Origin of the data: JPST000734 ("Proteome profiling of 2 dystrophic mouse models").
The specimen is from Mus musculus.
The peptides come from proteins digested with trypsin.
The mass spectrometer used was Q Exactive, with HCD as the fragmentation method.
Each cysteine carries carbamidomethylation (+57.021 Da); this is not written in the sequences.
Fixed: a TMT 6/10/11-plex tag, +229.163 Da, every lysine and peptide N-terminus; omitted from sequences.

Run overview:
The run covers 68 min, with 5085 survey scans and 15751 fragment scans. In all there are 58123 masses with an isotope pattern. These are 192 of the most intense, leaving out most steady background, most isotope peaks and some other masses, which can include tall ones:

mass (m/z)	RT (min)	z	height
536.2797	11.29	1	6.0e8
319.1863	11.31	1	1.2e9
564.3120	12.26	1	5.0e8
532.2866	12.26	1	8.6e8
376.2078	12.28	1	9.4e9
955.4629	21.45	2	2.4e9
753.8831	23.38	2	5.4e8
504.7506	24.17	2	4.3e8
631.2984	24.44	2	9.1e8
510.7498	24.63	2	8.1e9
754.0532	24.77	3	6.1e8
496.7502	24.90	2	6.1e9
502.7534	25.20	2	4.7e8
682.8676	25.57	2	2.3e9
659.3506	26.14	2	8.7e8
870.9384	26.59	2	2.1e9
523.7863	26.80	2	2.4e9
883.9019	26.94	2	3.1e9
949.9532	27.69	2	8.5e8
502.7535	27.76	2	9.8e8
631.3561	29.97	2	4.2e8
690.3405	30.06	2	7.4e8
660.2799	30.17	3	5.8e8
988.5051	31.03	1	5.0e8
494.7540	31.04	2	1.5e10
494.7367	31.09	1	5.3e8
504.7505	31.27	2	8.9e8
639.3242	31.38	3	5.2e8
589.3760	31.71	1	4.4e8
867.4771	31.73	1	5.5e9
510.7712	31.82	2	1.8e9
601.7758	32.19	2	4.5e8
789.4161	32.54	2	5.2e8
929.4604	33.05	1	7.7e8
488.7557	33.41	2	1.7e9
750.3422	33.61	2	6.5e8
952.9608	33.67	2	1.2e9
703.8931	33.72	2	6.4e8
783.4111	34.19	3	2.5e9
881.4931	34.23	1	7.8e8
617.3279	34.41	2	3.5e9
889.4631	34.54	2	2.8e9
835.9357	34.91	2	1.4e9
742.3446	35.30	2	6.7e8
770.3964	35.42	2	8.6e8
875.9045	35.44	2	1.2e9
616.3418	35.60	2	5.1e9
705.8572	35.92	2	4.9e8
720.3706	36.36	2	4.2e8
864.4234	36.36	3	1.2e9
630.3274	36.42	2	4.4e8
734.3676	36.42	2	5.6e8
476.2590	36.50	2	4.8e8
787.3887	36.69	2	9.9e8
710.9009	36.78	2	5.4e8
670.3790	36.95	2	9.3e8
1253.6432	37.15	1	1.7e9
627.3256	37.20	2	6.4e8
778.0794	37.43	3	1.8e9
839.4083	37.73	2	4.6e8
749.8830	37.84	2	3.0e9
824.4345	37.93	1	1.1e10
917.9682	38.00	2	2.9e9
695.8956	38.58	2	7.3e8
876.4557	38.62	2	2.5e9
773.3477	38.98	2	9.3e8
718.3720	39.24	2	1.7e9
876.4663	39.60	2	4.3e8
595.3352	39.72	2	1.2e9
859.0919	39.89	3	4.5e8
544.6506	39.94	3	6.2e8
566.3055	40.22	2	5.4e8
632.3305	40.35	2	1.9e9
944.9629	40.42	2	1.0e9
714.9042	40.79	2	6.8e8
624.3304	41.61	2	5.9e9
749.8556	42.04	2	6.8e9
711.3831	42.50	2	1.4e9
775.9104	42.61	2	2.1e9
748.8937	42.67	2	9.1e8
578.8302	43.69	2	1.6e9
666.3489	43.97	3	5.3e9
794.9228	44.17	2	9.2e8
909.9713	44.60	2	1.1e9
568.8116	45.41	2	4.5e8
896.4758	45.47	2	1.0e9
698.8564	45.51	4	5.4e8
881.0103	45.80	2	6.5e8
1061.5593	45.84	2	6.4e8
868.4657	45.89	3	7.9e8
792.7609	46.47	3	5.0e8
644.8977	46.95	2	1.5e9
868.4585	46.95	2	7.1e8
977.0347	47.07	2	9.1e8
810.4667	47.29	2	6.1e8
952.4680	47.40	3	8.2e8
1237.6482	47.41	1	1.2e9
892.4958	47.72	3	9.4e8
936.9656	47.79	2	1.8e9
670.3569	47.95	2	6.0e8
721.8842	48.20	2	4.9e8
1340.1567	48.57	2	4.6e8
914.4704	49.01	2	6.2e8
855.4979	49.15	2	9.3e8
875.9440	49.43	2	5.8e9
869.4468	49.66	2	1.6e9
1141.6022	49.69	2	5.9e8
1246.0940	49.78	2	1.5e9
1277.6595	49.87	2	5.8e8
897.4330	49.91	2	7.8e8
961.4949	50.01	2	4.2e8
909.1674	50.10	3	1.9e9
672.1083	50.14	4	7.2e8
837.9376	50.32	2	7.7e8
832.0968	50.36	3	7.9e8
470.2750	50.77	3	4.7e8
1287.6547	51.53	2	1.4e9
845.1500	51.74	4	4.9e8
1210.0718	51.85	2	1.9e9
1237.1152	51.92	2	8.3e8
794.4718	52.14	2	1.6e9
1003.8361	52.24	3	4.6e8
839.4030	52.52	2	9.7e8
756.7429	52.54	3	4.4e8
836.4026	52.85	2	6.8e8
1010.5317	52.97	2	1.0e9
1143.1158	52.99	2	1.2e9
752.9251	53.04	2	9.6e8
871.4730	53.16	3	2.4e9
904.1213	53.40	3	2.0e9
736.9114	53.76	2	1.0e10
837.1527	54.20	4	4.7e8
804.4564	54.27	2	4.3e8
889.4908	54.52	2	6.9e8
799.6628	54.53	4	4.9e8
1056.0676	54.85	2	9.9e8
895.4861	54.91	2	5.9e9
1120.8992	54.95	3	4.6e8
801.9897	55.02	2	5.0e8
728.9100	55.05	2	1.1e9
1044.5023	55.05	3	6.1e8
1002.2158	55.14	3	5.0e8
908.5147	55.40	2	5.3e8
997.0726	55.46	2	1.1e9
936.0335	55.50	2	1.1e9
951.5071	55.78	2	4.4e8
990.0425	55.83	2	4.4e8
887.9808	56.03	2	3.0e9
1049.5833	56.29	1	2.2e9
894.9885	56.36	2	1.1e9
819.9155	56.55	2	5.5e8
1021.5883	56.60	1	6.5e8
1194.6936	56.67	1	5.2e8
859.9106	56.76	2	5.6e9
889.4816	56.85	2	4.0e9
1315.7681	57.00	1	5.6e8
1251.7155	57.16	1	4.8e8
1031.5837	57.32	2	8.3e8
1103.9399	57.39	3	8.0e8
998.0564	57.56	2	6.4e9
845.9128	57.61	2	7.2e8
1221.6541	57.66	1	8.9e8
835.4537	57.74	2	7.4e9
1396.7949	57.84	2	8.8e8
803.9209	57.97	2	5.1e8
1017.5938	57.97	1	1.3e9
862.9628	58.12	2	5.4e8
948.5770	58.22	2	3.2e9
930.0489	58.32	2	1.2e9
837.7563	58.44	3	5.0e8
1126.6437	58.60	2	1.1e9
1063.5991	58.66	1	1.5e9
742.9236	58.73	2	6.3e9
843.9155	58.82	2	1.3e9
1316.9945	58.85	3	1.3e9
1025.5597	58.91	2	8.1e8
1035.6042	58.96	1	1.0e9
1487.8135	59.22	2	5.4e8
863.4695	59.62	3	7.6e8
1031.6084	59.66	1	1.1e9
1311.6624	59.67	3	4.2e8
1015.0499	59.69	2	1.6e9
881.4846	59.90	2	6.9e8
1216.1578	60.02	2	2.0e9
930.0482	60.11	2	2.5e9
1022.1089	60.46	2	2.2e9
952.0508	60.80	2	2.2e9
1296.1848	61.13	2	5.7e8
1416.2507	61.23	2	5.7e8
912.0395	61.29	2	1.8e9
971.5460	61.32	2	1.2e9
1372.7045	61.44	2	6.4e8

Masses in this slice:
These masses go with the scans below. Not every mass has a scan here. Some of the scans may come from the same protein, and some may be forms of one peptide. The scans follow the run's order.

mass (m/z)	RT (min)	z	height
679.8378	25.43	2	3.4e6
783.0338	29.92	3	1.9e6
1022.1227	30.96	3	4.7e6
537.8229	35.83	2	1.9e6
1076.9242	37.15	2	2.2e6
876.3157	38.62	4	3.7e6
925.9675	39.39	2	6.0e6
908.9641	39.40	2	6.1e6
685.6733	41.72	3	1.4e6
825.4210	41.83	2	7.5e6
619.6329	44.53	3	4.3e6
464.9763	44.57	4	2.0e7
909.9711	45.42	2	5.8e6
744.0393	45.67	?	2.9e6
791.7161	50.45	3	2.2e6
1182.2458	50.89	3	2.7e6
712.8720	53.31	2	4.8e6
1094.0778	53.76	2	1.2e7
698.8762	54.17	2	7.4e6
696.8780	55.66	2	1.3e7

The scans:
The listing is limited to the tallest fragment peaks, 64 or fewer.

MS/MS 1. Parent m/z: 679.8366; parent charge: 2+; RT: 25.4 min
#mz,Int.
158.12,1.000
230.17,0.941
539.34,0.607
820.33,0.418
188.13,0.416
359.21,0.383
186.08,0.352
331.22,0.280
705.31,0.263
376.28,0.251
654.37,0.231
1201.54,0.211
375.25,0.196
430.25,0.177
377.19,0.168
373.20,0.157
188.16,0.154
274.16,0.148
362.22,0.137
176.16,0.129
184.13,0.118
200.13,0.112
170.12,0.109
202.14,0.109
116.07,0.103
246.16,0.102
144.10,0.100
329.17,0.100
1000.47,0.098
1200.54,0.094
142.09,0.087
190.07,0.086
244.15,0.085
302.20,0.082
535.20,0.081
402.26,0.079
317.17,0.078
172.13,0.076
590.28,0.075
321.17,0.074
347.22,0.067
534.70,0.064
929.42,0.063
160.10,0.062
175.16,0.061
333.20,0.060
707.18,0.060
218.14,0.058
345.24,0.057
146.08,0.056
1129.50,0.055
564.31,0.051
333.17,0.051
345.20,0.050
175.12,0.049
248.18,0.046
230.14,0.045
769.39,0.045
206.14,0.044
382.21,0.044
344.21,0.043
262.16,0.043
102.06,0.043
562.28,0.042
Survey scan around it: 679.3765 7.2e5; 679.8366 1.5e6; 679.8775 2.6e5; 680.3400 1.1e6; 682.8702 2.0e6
Proposed peptide: EACDDYK - confident, 99%
Source protein: Matrix Gla protein (Mgp, P19788)
Assignments: y1 376.28 | y2 539.34 | y3 654.37 | y4 769.39 | y5 929.42 | y6 1000.47 | b1 359.21 | b2 430.25 | b3 590.28 | b4 705.31 | b5 820.33 | a1 331.22 | a2 402.26 | a3 562.28 | E immonium 102.06 | whole tag 230.17

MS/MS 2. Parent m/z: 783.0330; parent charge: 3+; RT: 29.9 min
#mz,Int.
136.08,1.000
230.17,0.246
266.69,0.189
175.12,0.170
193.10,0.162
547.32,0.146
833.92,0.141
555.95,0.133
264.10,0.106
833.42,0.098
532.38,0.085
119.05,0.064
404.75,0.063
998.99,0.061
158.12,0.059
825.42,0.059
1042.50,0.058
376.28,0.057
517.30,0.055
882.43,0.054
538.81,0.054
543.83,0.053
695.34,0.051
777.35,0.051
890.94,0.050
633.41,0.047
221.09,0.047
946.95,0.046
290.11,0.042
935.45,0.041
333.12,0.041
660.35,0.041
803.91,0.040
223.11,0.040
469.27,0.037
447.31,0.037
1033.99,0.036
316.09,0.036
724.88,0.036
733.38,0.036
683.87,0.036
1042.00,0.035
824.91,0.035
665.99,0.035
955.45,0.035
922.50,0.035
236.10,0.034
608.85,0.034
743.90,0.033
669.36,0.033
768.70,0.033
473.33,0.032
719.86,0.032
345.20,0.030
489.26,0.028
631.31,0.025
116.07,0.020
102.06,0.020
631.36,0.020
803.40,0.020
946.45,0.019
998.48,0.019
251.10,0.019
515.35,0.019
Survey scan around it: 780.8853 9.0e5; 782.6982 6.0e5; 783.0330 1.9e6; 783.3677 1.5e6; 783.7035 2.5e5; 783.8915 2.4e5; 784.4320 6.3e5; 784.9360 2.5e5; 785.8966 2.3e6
Proposed peptide: unidentified

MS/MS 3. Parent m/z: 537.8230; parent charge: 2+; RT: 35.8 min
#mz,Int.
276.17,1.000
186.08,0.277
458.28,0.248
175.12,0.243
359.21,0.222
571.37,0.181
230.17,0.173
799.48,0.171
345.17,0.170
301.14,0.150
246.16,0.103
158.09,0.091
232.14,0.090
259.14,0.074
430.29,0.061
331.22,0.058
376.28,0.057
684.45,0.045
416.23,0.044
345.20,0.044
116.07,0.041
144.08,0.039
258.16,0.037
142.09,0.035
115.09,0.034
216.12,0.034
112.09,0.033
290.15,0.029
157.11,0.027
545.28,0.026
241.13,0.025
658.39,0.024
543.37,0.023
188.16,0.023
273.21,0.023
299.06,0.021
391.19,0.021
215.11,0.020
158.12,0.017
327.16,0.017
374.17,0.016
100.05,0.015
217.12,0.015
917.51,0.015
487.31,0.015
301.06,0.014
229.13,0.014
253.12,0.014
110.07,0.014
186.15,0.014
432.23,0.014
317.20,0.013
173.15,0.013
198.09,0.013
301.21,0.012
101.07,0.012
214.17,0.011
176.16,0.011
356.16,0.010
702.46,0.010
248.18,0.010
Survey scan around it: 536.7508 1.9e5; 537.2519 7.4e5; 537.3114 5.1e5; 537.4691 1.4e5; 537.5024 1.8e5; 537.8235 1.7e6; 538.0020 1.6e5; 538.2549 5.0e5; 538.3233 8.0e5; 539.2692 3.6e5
Proposed peptide: EVIIN[+0.9840]TR - confident, 99%
Source protein: Propionyl-CoA carboxylase alpha chain, mitochondrial (Pcca, Q91ZA3)
Assignments: y1 175.12 | y2 276.17 | y3 391.19 | b1 359.21 | b2 458.28 | b3 571.37 | b4 684.45 | b5 799.48 | y1-H2O 157.11 | y1-NH3 158.09 | y2-H2O 258.16 | y2-NH3 259.14 | y3-NH3 374.17 | a1 331.22 | a2 430.29 | a3 543.37 | R-NH3 immonium 112.09 | whole tag 230.17

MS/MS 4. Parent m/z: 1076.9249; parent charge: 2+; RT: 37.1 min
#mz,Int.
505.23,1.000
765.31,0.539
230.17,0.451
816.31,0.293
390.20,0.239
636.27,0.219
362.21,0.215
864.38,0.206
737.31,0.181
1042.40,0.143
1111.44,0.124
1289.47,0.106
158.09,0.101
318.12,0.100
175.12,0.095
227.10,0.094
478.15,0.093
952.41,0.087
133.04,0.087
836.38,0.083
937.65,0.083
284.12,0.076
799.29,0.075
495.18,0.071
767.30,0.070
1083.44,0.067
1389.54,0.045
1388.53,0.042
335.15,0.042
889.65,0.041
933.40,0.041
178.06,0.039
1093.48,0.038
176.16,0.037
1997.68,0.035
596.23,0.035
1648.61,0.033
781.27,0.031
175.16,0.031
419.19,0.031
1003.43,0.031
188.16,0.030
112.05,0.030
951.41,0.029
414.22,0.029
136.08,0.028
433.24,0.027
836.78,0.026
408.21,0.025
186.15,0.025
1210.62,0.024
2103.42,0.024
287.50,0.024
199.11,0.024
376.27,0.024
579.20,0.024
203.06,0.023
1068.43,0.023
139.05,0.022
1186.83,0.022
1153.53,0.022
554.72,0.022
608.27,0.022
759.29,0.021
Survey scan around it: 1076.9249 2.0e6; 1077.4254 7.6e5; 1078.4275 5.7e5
Proposed peptide: CDMEVSCPEGYTCCR - confident, 99%
Source protein: Progranulin (Grn, P28798)
Assignments: y1 175.12 | y2 335.15 | y3 495.18 | y4 596.23 | y5 759.29 | y6 816.31 | y8 1042.40 | y10 1289.47 | y11 1388.53 | y13 1648.61 | b1 390.20 | b2 505.23 | b3 636.27 | b4 765.31 | b5 864.38 | b6 951.41 | b7 1111.44 | y1-NH3 158.09 | y2-NH3 318.12 | y3-NH3 478.15 | y4-NH3 579.20 | y6-NH3 799.29 | b6-H2O 933.40 | a1 362.21 | a3 608.27 | a4 737.31 | a5 836.38 | a7 1083.44 | internal PE-CO 199.11 | internal PE 227.10 | internal PEG 284.12 | C(cam) immonium 133.04 | Y immonium 136.08 | whole tag 230.17 | y11+i 1389.54

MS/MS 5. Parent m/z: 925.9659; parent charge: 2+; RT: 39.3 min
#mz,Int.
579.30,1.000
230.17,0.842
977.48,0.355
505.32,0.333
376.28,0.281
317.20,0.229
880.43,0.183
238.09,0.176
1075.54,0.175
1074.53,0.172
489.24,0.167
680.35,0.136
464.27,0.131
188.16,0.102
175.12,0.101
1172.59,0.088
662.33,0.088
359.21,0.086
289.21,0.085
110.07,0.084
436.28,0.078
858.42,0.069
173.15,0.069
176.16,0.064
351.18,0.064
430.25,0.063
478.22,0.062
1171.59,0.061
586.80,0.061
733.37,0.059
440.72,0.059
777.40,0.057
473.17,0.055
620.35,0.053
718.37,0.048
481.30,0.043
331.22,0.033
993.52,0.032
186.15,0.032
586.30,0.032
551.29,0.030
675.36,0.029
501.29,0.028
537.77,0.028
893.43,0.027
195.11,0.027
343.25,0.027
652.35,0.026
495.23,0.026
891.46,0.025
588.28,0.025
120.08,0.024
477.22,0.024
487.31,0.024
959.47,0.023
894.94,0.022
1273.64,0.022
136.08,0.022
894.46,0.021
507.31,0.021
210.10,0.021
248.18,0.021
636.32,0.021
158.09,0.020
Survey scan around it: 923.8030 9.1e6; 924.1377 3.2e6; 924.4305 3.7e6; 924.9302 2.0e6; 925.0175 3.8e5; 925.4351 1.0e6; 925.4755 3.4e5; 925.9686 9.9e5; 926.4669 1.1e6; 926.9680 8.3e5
Proposed peptide: SFDTPPPPM[+31.9898]DEK - probable, 90%
Source protein: Phosphoglycerate mutase 2 (Pgam2, O70250)
Assignments: y1 376.28 | y2 505.32 | y3 620.35 | y5 880.43 | y6 977.48 | y6(2+) 489.24 | y7 1074.53 | y7(2+) 537.77 | y8 1171.59 | y8(2+) 586.30 | b1 317.20 | b2 464.27 | b3 579.30 | b4 680.35 | b5 777.40 | y2-H2O 487.31 | y6-H2O 959.47 | b4-H2O 662.33 | a1 289.21 | a2 436.28 | a4 652.35 | internal PP 195.11 | internal PPM[+31.9898]D 473.17 | F immonium 120.08 | whole tag 230.17 | y7+i 1075.54 | y8+i 1172.59

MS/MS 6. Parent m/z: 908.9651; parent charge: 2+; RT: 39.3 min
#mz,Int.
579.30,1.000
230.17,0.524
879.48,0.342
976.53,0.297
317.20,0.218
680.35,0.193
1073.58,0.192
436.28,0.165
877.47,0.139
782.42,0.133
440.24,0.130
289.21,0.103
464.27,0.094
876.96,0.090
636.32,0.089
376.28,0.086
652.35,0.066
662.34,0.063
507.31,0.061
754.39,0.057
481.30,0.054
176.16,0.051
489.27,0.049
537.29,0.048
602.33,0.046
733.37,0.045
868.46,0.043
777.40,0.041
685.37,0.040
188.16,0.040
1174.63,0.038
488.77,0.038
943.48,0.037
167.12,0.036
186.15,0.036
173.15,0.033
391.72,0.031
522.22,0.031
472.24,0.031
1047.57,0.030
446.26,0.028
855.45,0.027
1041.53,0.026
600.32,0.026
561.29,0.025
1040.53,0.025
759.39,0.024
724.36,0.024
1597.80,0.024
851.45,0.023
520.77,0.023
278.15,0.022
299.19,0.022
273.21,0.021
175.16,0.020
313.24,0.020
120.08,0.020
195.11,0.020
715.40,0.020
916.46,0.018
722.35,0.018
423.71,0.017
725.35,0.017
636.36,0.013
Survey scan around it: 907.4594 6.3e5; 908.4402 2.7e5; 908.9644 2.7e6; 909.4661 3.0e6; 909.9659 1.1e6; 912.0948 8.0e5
Proposed peptide: SFDTPPPPM[+15.9949]D[-18.0106]EK - possible, 45% or SFDTPPPP[+15.9949]MD[-18.0106]EK - unlikely, 30% or SFDTPPP[+15.9949]PMD[-18.0106]EK - unlikely, 10% or SFDTPPPPM[+15.9949]DE[-18.0106]K - unlikely, 5%
The doubt is over which residue is modified.
Source protein: Phosphoglycerate mutase 2 (Pgam2, O70250)
Assignments for the first candidate: y1 376.28 | y3 602.33 | y6 943.48 | y6(2+) 472.24 | y7 1040.53 | y7(2+) 520.77 | b1 317.20 | b2 464.27 | b3 579.30 | b4 680.35 | b5 777.40 | y4-CH4SO 685.37 | y5-CH4SO 782.42 | y6-CH4SO 879.48 | y6-CH4SO(2+) 440.24 | y7-CH4SO 976.53 | y7-CH4SO(2+) 488.77 | y8-CH4SO 1073.58 | y9-CH4SO 1174.63 | b2-H2O 446.26 | b3-H2O 561.29 | b4-H2O 662.34 | b5-H2O 759.39 | a1 289.21 | a2 436.28 | a4 652.35 | prec-CH4SO(2+) 876.96 | internal PP-CO 167.12 | internal PP 195.11 | F immonium 120.08 | whole tag 230.17 | prec-CH4SO(2+)+i 877.47 | y7+i 1041.53

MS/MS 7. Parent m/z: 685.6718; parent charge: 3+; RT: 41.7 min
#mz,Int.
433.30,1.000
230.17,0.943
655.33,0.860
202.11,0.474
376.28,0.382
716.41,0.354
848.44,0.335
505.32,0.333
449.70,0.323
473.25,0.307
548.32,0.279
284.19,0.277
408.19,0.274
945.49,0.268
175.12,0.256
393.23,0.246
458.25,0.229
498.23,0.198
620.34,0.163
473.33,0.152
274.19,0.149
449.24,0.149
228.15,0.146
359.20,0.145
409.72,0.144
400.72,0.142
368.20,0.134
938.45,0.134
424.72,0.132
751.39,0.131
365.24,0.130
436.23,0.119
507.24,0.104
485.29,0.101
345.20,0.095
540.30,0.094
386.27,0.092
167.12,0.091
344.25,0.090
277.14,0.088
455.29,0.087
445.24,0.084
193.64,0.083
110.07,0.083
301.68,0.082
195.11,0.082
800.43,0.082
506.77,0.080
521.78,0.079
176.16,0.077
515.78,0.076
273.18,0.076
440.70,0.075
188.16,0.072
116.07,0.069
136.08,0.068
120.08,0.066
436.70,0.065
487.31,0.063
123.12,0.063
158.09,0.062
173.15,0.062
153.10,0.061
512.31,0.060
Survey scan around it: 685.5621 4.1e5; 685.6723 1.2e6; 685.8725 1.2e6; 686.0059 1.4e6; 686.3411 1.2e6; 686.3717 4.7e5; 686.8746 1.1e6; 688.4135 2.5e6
Compared with scan 5, the neutral mass is about 204.08 Da heavier. Shared peaks include that scan's y1, y2 and y3.
Proposed peptide: RS[+79.9663]FDTPPPPMDEK - confident, 98%
Source protein: Phosphoglycerate mutase 2 (Pgam2, O70250)
Assignments: y1 376.28 | y2 505.32 | y3 620.34 | y4 751.39 | y5 848.44 | y5(2+) 424.72 | y6 945.49 | y6(2+) 473.25 | y7(2+) 521.78 | b1 386.27 | b1(2+) 193.64 | b2(2+) 277.14 | b4(2+) 408.19 | b6(2+) 507.24 | y2-H2O 487.31 | b2-H3PO4 455.29 | b2-H3PO4(2+) 228.15 | b3-H3PO4(2+) 301.68 | b4-H3PO4(2+) 359.20 | b5-H3PO4(2+) 409.72 | b5-H2O(2+) 449.70 | b6-H3PO4(2+) 458.25 | b6-H2O(2+) 498.23 | b7-H3PO4(2+) 506.77 | F immonium 120.08 | whole tag 230.17

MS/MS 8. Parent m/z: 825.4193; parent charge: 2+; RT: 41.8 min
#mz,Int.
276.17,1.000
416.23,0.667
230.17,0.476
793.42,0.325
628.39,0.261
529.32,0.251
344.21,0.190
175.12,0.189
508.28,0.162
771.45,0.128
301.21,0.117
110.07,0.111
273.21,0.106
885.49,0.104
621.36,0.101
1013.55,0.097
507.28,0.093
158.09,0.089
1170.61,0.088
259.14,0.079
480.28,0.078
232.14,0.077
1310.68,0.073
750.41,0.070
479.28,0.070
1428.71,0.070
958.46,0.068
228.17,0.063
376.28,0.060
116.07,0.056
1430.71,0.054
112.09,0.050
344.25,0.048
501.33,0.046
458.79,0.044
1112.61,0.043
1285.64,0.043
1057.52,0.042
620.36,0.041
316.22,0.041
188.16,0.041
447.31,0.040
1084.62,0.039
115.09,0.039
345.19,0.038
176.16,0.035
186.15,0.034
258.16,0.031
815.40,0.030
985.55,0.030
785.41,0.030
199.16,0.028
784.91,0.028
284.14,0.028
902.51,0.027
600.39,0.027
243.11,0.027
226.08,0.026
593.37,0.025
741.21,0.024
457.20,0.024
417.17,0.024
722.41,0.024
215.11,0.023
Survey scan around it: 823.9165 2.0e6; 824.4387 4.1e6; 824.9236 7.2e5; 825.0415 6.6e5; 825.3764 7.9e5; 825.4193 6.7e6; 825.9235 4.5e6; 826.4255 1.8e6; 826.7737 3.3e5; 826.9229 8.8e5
Proposed peptide: ADIVE[+14.0157]NQVM[+15.9949]DTR - probable, 90%
Source protein: Glutathione S-transferase Mu 1 (Gstm1, P10649)
Assignments: y1 175.12 | y2 276.17 | b1 301.21 | b2 416.23 | b3 529.32 | b4 628.39 | b5 771.45 | b6 885.49 | b7 1013.55 | b8 1112.61 | y1-NH3 158.09 | y2-H2O 258.16 | y2-NH3 259.14 | y7-CH4SO 815.40 | y8-CH4SO 958.46 | y9-CH4SO 1057.52 | y10-CH4SO 1170.61 | y11-CH4SO 1285.64 | b10-CH4SO 1310.68 | a1 273.21 | a3 501.33 | a4 600.39 | a7 985.55 | a8 1084.62 | prec-CH4SO(2+) 793.42 | internal NQ-CO 215.11 | internal NQ 243.11 | R-NH3 immonium 112.09 | whole tag 230.17

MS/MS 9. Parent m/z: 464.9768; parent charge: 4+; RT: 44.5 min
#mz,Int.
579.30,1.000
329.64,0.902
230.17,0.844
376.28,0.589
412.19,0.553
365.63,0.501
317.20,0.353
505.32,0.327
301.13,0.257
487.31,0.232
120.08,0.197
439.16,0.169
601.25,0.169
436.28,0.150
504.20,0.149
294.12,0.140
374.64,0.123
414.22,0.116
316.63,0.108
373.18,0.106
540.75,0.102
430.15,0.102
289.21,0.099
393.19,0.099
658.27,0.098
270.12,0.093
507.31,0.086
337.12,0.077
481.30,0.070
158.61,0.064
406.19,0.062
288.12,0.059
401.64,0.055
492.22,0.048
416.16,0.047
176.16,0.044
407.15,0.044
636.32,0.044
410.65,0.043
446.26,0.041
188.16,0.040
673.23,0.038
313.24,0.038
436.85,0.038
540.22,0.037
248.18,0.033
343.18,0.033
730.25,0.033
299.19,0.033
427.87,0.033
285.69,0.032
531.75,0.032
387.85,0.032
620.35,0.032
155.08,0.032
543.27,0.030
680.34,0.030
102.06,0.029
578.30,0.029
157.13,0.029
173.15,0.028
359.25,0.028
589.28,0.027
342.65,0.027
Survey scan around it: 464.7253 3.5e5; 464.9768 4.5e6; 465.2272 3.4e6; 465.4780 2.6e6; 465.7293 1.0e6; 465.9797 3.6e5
Against scan 5, this peptide measures about 5.96 Da heavier. Shared peaks include scan 5's b1, b3, b4, y1 and y2. Moved by the same mass, divided by the ion's charge: that scan's y6(2+) to 492.22, y7(2+) to 540.75, y8(2+) to 589.28.
Proposed peptide: SFDTPPPPMDEK plus a calcium ion in place of two protons (+37.947 Da), site not determined - probable, 90%
Source protein: Phosphoglycerate mutase 2 (Pgam2, O70250)
Assignments: y1 376.28 | y2 505.32 | y6(2+) 492.22 | y7(2+) 540.75 | y8(2+) 589.28 | b1 317.20 | b3 579.30 | b4 680.34 | y1-NH3 359.25 | y2-H2O 487.31 | b2-H2O 446.26 | a1 289.21 | a2 436.28 | internal PPPPMD[+37.9469] 673.23 | E immonium 102.06 | F immonium 120.08 | whole tag 230.17

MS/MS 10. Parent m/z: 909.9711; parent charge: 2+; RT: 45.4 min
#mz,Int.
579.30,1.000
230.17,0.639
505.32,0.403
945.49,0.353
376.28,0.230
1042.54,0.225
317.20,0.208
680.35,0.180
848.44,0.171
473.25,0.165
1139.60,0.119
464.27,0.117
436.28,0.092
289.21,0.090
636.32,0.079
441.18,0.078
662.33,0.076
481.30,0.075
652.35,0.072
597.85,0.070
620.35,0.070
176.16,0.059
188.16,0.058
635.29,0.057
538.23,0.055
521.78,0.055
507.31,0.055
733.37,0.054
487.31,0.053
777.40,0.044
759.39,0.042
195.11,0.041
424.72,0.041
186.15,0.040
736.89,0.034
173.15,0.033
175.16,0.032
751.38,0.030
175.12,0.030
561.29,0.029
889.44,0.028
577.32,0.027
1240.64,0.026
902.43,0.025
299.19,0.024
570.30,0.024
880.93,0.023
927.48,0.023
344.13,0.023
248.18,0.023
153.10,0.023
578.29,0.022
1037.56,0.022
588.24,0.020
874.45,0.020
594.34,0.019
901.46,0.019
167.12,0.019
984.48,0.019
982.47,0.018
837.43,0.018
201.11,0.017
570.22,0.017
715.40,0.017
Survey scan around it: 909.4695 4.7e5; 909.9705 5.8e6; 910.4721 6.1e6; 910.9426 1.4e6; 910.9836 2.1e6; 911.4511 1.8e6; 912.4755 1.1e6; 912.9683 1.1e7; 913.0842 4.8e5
Against scan 5, the neutral mass is about 31.99 Da lighter. Shared peaks include scan 5's b1, b2, b3, b4, b5, y1, y2 and y3. Moved by the same mass, divided by the ion's charge: that scan's y5 to 848.44, y6 to 945.49, y6(2+) to 473.25, y7 to 1042.54, y7(2+) to 521.78.
Proposed peptide: SFDTPPPPMDEK - confident, 99%
Source protein: Phosphoglycerate mutase 2 (Pgam2, O70250)
Assignments: y1 376.28 | y2 505.32 | y3 620.35 | y4 751.38 | y5 848.44 | y6 945.49 | y6(2+) 473.25 | y7 1042.54 | y7(2+) 521.78 | y8 1139.60 | y8(2+) 570.30 | y9 1240.64 | b1 317.20 | b2 464.27 | b3 579.30 | b4 680.35 | b5 777.40 | b6 874.45 | y2-H2O 487.31 | y4-H2O 733.37 | y6-H2O 927.48 | b3-H2O 561.29 | b4-H2O 662.33 | b5-H2O 759.39 | a1 289.21 | a2 436.28 | a4 652.35 | prec-NH3(2+) 901.46 | internal PP-CO 167.12 | internal PP 195.11 | internal PMD 344.13 | internal PPMD 441.18 | internal PPPMD 538.23 | internal PPMDE 570.22 | internal PPPPMD 635.29 | whole tag 230.17

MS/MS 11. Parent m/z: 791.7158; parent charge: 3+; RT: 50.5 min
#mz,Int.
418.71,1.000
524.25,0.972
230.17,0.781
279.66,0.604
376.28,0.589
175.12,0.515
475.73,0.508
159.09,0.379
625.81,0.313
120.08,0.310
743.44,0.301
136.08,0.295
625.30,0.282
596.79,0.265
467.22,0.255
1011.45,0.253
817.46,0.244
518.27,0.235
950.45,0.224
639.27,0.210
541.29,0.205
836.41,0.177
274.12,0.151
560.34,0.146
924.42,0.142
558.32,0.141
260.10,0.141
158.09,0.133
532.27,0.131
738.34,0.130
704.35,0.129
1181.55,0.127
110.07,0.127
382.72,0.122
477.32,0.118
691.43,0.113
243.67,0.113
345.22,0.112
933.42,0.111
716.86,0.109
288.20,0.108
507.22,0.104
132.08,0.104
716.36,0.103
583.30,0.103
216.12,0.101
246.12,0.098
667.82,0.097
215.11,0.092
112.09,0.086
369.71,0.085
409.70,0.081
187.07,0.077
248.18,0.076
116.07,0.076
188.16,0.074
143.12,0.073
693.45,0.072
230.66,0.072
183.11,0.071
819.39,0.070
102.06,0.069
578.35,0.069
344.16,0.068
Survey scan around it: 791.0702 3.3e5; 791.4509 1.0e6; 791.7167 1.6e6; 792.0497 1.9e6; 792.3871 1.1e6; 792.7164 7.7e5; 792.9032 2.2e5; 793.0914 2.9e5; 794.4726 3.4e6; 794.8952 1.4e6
Proposed peptide: RGDYDNLEGLSWVDYGER - confident, 99%
Source protein: Solute carrier family 12 member 4 (Slc12a4, Q9JIS8)
Assignments: y1 175.12 | y4 524.25 | y5 639.27 | y6 738.34 | y7 924.42 | y8 1011.45 | y10 1181.55 | b3 558.32 | b3(2+) 279.66 | b5 836.41 | b5(2+) 418.71 | b6 950.45 | b6(2+) 475.73 | b7(2+) 532.27 | b8(2+) 596.79 | b9(2+) 625.30 | y1-NH3 158.09 | y3-NH3 344.16 | y4-NH3 507.22 | b3-NH3 541.29 | b4-NH3 704.35 | b5-NH3 819.39 | b5-H2O(2+) 409.70 | b6-NH3 933.42 | b6-NH3(2+) 467.22 | b11-H2O(2+) 716.36 | internal EG 187.07 | internal SW-CO 246.12 | internal SW 274.12 | E immonium 102.06 | R-NH3 immonium 112.09 | Y immonium 136.08 | W immonium 159.09 | whole tag 230.17 | b9(2+)+i 625.81 | b11-H2O(2+)+i 716.86

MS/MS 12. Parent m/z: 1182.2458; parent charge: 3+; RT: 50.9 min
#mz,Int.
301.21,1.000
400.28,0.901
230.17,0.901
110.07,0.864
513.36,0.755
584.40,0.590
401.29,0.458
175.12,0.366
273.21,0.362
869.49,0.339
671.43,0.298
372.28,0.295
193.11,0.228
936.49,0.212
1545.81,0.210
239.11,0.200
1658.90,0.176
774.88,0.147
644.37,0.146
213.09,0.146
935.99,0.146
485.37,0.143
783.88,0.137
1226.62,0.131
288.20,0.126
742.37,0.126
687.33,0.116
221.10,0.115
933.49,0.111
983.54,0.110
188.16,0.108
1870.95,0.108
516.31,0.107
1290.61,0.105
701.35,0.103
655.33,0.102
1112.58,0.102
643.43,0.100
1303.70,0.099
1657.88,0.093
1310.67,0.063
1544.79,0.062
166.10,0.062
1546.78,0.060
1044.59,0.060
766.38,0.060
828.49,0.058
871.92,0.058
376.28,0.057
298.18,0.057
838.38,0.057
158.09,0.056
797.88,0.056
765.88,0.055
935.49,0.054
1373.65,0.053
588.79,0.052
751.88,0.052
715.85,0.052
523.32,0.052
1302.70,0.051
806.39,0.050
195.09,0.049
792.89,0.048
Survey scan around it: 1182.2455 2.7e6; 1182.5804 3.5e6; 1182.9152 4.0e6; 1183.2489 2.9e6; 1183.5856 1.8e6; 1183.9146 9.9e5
Proposed peptide: AVLASM[+15.9949]DNENM[+15.9949]HTPDIGGQGTTSQAIQDIIR - confident, 99%
Source protein: Isocitrate dehydrogenase [NAD] subunit gamma 1, mitochondrial (Idh3g, P70404)
Assignments: y1 175.12 | y2 288.20 | y3 401.29 | y4 516.31 | y5 644.37 | y7 828.49 | y12 1302.70 | y15 1544.79 | y16 1657.88 | y18(2+) 935.49 | b1 301.21 | b2 400.28 | b3 513.36 | b4 584.40 | b5 671.43 | b7 933.49 | b10 1290.61 | b13(2+) 838.38 | y1-NH3 158.09 | b7-CH4SO 869.49 | b8-CH4SO 983.54 | b9-CH4SO 1112.58 | b10-CH4SO 1226.62 | b11-CH4SO 1373.65 | a1 273.21 | a2 372.28 | a3 485.37 | a5 643.43 | internal PD 213.09 | internal HT-H2O 221.10 | internal HT 239.11 | H immonium 110.07 | whole tag 230.17 | y16+i 1658.90

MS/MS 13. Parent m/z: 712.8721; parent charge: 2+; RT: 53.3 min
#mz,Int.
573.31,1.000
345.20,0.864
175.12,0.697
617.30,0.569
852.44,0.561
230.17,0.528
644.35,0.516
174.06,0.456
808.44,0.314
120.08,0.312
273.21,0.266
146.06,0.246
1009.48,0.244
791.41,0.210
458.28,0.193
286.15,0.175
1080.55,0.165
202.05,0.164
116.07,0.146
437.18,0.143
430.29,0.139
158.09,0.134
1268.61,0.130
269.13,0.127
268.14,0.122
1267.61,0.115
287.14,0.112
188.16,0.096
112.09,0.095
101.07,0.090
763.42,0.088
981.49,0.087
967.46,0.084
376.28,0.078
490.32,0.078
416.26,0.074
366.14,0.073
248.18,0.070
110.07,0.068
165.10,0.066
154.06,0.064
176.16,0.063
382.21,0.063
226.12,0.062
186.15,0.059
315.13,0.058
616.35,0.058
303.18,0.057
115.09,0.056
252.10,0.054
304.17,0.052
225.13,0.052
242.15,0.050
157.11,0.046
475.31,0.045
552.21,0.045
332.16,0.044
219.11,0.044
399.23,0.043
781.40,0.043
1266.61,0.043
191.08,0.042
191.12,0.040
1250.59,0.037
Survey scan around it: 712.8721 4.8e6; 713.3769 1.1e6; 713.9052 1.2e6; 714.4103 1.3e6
Proposed peptide: DIDAFW[+31.9898]LQR - probable, 90%
Source protein: U5 small nuclear ribonucleoprotein 200 kDa helicase (Snrnp200, Q6P4T2)
Assignments: y1 175.12 | y2 303.18 | y3 416.26 | y5 781.40 | y6 852.44 | y7 967.46 | y8 1080.55 | b1 345.20 | b2 458.28 | b3 573.31 | b4 644.35 | b5 791.41 | b6 1009.48 | y1-H2O 157.11 | y1-NH3 158.09 | y2-NH3 286.15 | y3-NH3 399.23 | y4-NH3 617.30 | a2 430.29 | a4 616.35 | a5 763.42 | a6 981.49 | internal AF-CO 191.12 | internal AF 219.11 | internal LQ 242.15 | internal W[+31.9898]L-CO 304.17 | internal W[+31.9898]L 332.16 | internal FW[+31.9898] 366.14 | internal AFW[+31.9898] 437.18 | internal DAFW[+31.9898] 552.21 | Q immonium 101.07 | R-NH3 immonium 112.09 | F immonium 120.08 | whole tag 230.17

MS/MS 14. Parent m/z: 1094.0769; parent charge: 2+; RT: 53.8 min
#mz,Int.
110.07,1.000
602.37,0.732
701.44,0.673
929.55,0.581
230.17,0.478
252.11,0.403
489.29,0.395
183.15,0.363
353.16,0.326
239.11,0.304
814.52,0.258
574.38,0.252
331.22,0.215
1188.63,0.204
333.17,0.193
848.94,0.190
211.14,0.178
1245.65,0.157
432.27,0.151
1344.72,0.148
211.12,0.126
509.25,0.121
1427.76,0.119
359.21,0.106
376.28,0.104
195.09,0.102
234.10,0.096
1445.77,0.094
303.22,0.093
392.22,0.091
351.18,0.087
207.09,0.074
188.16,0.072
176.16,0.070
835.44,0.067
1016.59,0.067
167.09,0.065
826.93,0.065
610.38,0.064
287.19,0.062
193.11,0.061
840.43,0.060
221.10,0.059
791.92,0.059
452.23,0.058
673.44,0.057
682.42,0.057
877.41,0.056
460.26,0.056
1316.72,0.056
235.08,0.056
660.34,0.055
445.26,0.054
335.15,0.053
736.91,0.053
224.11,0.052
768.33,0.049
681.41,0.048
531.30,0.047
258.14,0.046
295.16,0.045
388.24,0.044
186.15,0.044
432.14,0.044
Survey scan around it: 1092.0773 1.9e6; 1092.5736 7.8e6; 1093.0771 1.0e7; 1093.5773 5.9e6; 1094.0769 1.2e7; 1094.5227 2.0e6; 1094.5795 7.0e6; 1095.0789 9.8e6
Proposed peptide: TTGIVLDSGDGVTHNVPIY - confident, 99%
Source protein: Actin, alpha skeletal muscle (Acta1, P68134) (or a close relative)
Assignments: y2 295.16 | y3 392.22 | b1 331.22 | b2 432.27 | b3 489.29 | b4 602.37 | b5 701.44 | b6 814.52 | b7 929.55 | b8 1016.59 | b10 1188.63 | b11 1245.65 | b12 1344.72 | b13 1445.77 | b14(2+) 791.92 | b15(2+) 848.94 | b13-H2O 1427.76 | b15-NH3(2+) 840.43 | a1 303.22 | a4 574.38 | a5 673.44 | a12 1316.72 | internal PI-CO 183.15 | internal TH-CO 211.12 | internal PI 211.14 | internal TH-H2O 221.10 | internal HN-CO 224.11 | internal TH 239.11 | internal HN 252.11 | internal GVT 258.14 | internal THN-H2O 335.15 | internal HNV 351.18 | internal THN 353.16 | internal VTHN 452.23 | H immonium 110.07 | whole tag 230.17

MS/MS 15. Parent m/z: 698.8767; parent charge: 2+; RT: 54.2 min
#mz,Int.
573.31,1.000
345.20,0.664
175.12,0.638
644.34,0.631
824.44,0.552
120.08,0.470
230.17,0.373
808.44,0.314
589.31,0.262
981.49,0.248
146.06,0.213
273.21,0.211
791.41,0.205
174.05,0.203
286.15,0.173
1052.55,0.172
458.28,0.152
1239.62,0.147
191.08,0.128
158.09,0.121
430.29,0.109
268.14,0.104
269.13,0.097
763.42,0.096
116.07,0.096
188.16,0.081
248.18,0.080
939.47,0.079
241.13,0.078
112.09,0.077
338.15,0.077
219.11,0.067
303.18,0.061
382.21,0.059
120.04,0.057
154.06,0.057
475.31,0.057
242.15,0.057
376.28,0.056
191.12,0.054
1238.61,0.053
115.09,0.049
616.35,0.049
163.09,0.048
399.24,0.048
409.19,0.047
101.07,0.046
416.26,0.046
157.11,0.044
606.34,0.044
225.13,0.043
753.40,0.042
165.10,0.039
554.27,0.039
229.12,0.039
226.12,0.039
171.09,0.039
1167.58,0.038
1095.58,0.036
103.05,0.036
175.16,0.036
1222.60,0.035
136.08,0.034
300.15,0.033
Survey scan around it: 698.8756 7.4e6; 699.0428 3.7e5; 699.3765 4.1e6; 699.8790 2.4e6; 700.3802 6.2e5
Against scan 13, the neutral mass is about 27.99 Da lighter. The peaks in common include scan 13's b1, b2, b3, b4, b5, y1, y2 and y3. Moved by the same mass: scan 13's b6 to 981.49, y5 to 753.40, y6 to 824.44, y7 to 939.47, y8 to 1052.55.
Proposed peptide: DIDAFW[+3.9949]LQR - probable, 90%
Source protein: U5 small nuclear ribonucleoprotein 200 kDa helicase (Snrnp200, Q6P4T2)
Assignments: y1 175.12 | y2 303.18 | y3 416.26 | y4 606.34 | y5 753.40 | y6 824.44 | y7 939.47 | y8 1052.55 | b1 345.20 | b2 458.28 | b3 573.31 | b4 644.34 | b5 791.41 | b6 981.49 | y1-H2O 157.11 | y1-NH3 158.09 | y2-NH3 286.15 | y3-NH3 399.24 | y4-NH3 589.31 | a2 430.29 | a4 616.35 | a5 763.42 | internal AF-CO 191.12 | internal AF 219.11 | internal ID 229.12 | internal LQ 242.15 | internal IDA 300.15 | internal FW[+3.9949] 338.15 | internal AFW[+3.9949] 409.19 | Q immonium 101.07 | R-NH3 immonium 112.09 | F immonium 120.08 | whole tag 230.17

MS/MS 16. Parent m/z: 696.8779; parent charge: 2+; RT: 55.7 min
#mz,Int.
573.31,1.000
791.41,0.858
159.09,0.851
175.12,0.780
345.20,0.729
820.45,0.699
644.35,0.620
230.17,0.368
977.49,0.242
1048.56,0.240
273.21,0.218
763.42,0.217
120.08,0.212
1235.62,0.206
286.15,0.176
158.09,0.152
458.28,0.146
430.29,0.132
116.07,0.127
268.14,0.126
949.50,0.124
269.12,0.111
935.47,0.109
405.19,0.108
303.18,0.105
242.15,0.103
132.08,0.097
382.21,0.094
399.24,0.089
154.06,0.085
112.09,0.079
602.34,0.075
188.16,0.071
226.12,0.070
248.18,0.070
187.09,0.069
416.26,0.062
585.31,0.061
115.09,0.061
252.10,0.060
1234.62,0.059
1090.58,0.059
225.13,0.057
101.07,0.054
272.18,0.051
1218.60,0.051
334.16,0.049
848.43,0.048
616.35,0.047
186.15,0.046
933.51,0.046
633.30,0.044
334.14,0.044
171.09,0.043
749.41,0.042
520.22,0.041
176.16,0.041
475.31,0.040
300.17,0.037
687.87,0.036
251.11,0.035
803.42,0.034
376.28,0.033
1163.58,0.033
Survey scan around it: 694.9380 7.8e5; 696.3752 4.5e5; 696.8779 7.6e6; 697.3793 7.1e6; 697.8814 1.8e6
Relative to scan 15, the neutral mass is about 4.00 Da lighter. Shared peaks include that scan's b1, b2, b3, b4, b5, y1, y2 and y3. Shifted by that mass: that scan's b6 to 977.49, y4 to 602.34, y5 to 749.41, y6 to 820.45, y7 to 935.47.
Proposed peptide: DIDAFWLQR - confident, 99%
Source protein: U5 small nuclear ribonucleoprotein 200 kDa helicase (Snrnp200, Q6P4T2)
Assignments: y1 175.12 | y2 303.18 | y3 416.26 | y4 602.34 | y5 749.41 | y6 820.45 | y7 935.47 | y8 1048.56 | b1 345.20 | b2 458.28 | b3 573.31 | b4 644.35 | b5 791.41 | b6 977.49 | b7 1090.58 | y1-NH3 158.09 | y2-NH3 286.15 | y3-NH3 399.24 | y4-NH3 585.31 | y6-NH3 803.42 | a2 430.29 | a4 616.35 | a5 763.42 | a6 949.50 | prec-H2O(2+) 687.87 | internal LQ 242.15 | internal WL-CO 272.18 | internal WL 300.17 | internal DAF 334.14 | internal FW 334.16 | internal AFW 405.19 | internal DAFW 520.22 | Q immonium 101.07 | R-NH3 immonium 112.09 | F immonium 120.08 | W immonium 159.09 | whole tag 230.17

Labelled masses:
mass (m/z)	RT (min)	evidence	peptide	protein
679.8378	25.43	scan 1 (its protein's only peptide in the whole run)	EACDDYK	Mgp (rests on one peptide)
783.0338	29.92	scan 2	unknown	-
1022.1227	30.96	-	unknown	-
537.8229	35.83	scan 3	EVIIN[+0.9840]TR	Pcca
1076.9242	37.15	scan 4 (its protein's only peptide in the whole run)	CDMEVSCPEGYTCCR	Grn (rests on one peptide)
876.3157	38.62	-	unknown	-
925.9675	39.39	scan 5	SFDTPPPPM[+31.9898]DEK	Pgam2
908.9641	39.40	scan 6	SFDTPPPPM[+15.9949]D[-18.0106]EK (site uncertain)	Pgam2
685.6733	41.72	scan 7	RS[+79.9663]FDTPPPPMDEK	Pgam2
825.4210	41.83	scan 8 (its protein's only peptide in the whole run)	ADIVE[+14.0157]NQVM[+15.9949]DTR	Gstm1 (rests on one peptide)
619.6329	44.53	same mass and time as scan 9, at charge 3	SFDTPPPPMDEK with a calcium ion in place of two protons (+37.947 Da); the site is not settled	Pgam2
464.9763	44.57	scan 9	SFDTPPPPMDEK + a calcium ion in place of two protons (+37.947 Da) (site open)	Pgam2
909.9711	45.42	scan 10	SFDTPPPPMDEK	Pgam2
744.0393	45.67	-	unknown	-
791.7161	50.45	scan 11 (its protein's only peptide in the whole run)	RGDYDNLEGLSWVDYGER	Slc12a4 (rests on one peptide)
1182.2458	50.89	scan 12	AVLASM[+15.9949]DNENM[+15.9949]HTPDIGGQGTTSQAIQDIIR	Idh3g
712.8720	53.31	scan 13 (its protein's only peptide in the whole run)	DIDAFW[+31.9898]LQR	Snrnp200 (rests on one peptide)
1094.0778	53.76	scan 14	TTGIVLDSGDGVTHNVPIY	Acta1 (or a close relative)
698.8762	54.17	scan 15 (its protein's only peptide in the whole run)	DIDAFW[+3.9949]LQR	Snrnp200 (rests on one peptide)
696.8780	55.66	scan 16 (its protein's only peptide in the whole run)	DIDAFWLQR	Snrnp200 (rests on one peptide)

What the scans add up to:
- Scans 5, 6, 7, 9 and 10: 2 peptides of Phosphoglycerate mutase 2 (Pgam2, O70250). These scans cover residues 117-129 of its 253 residues.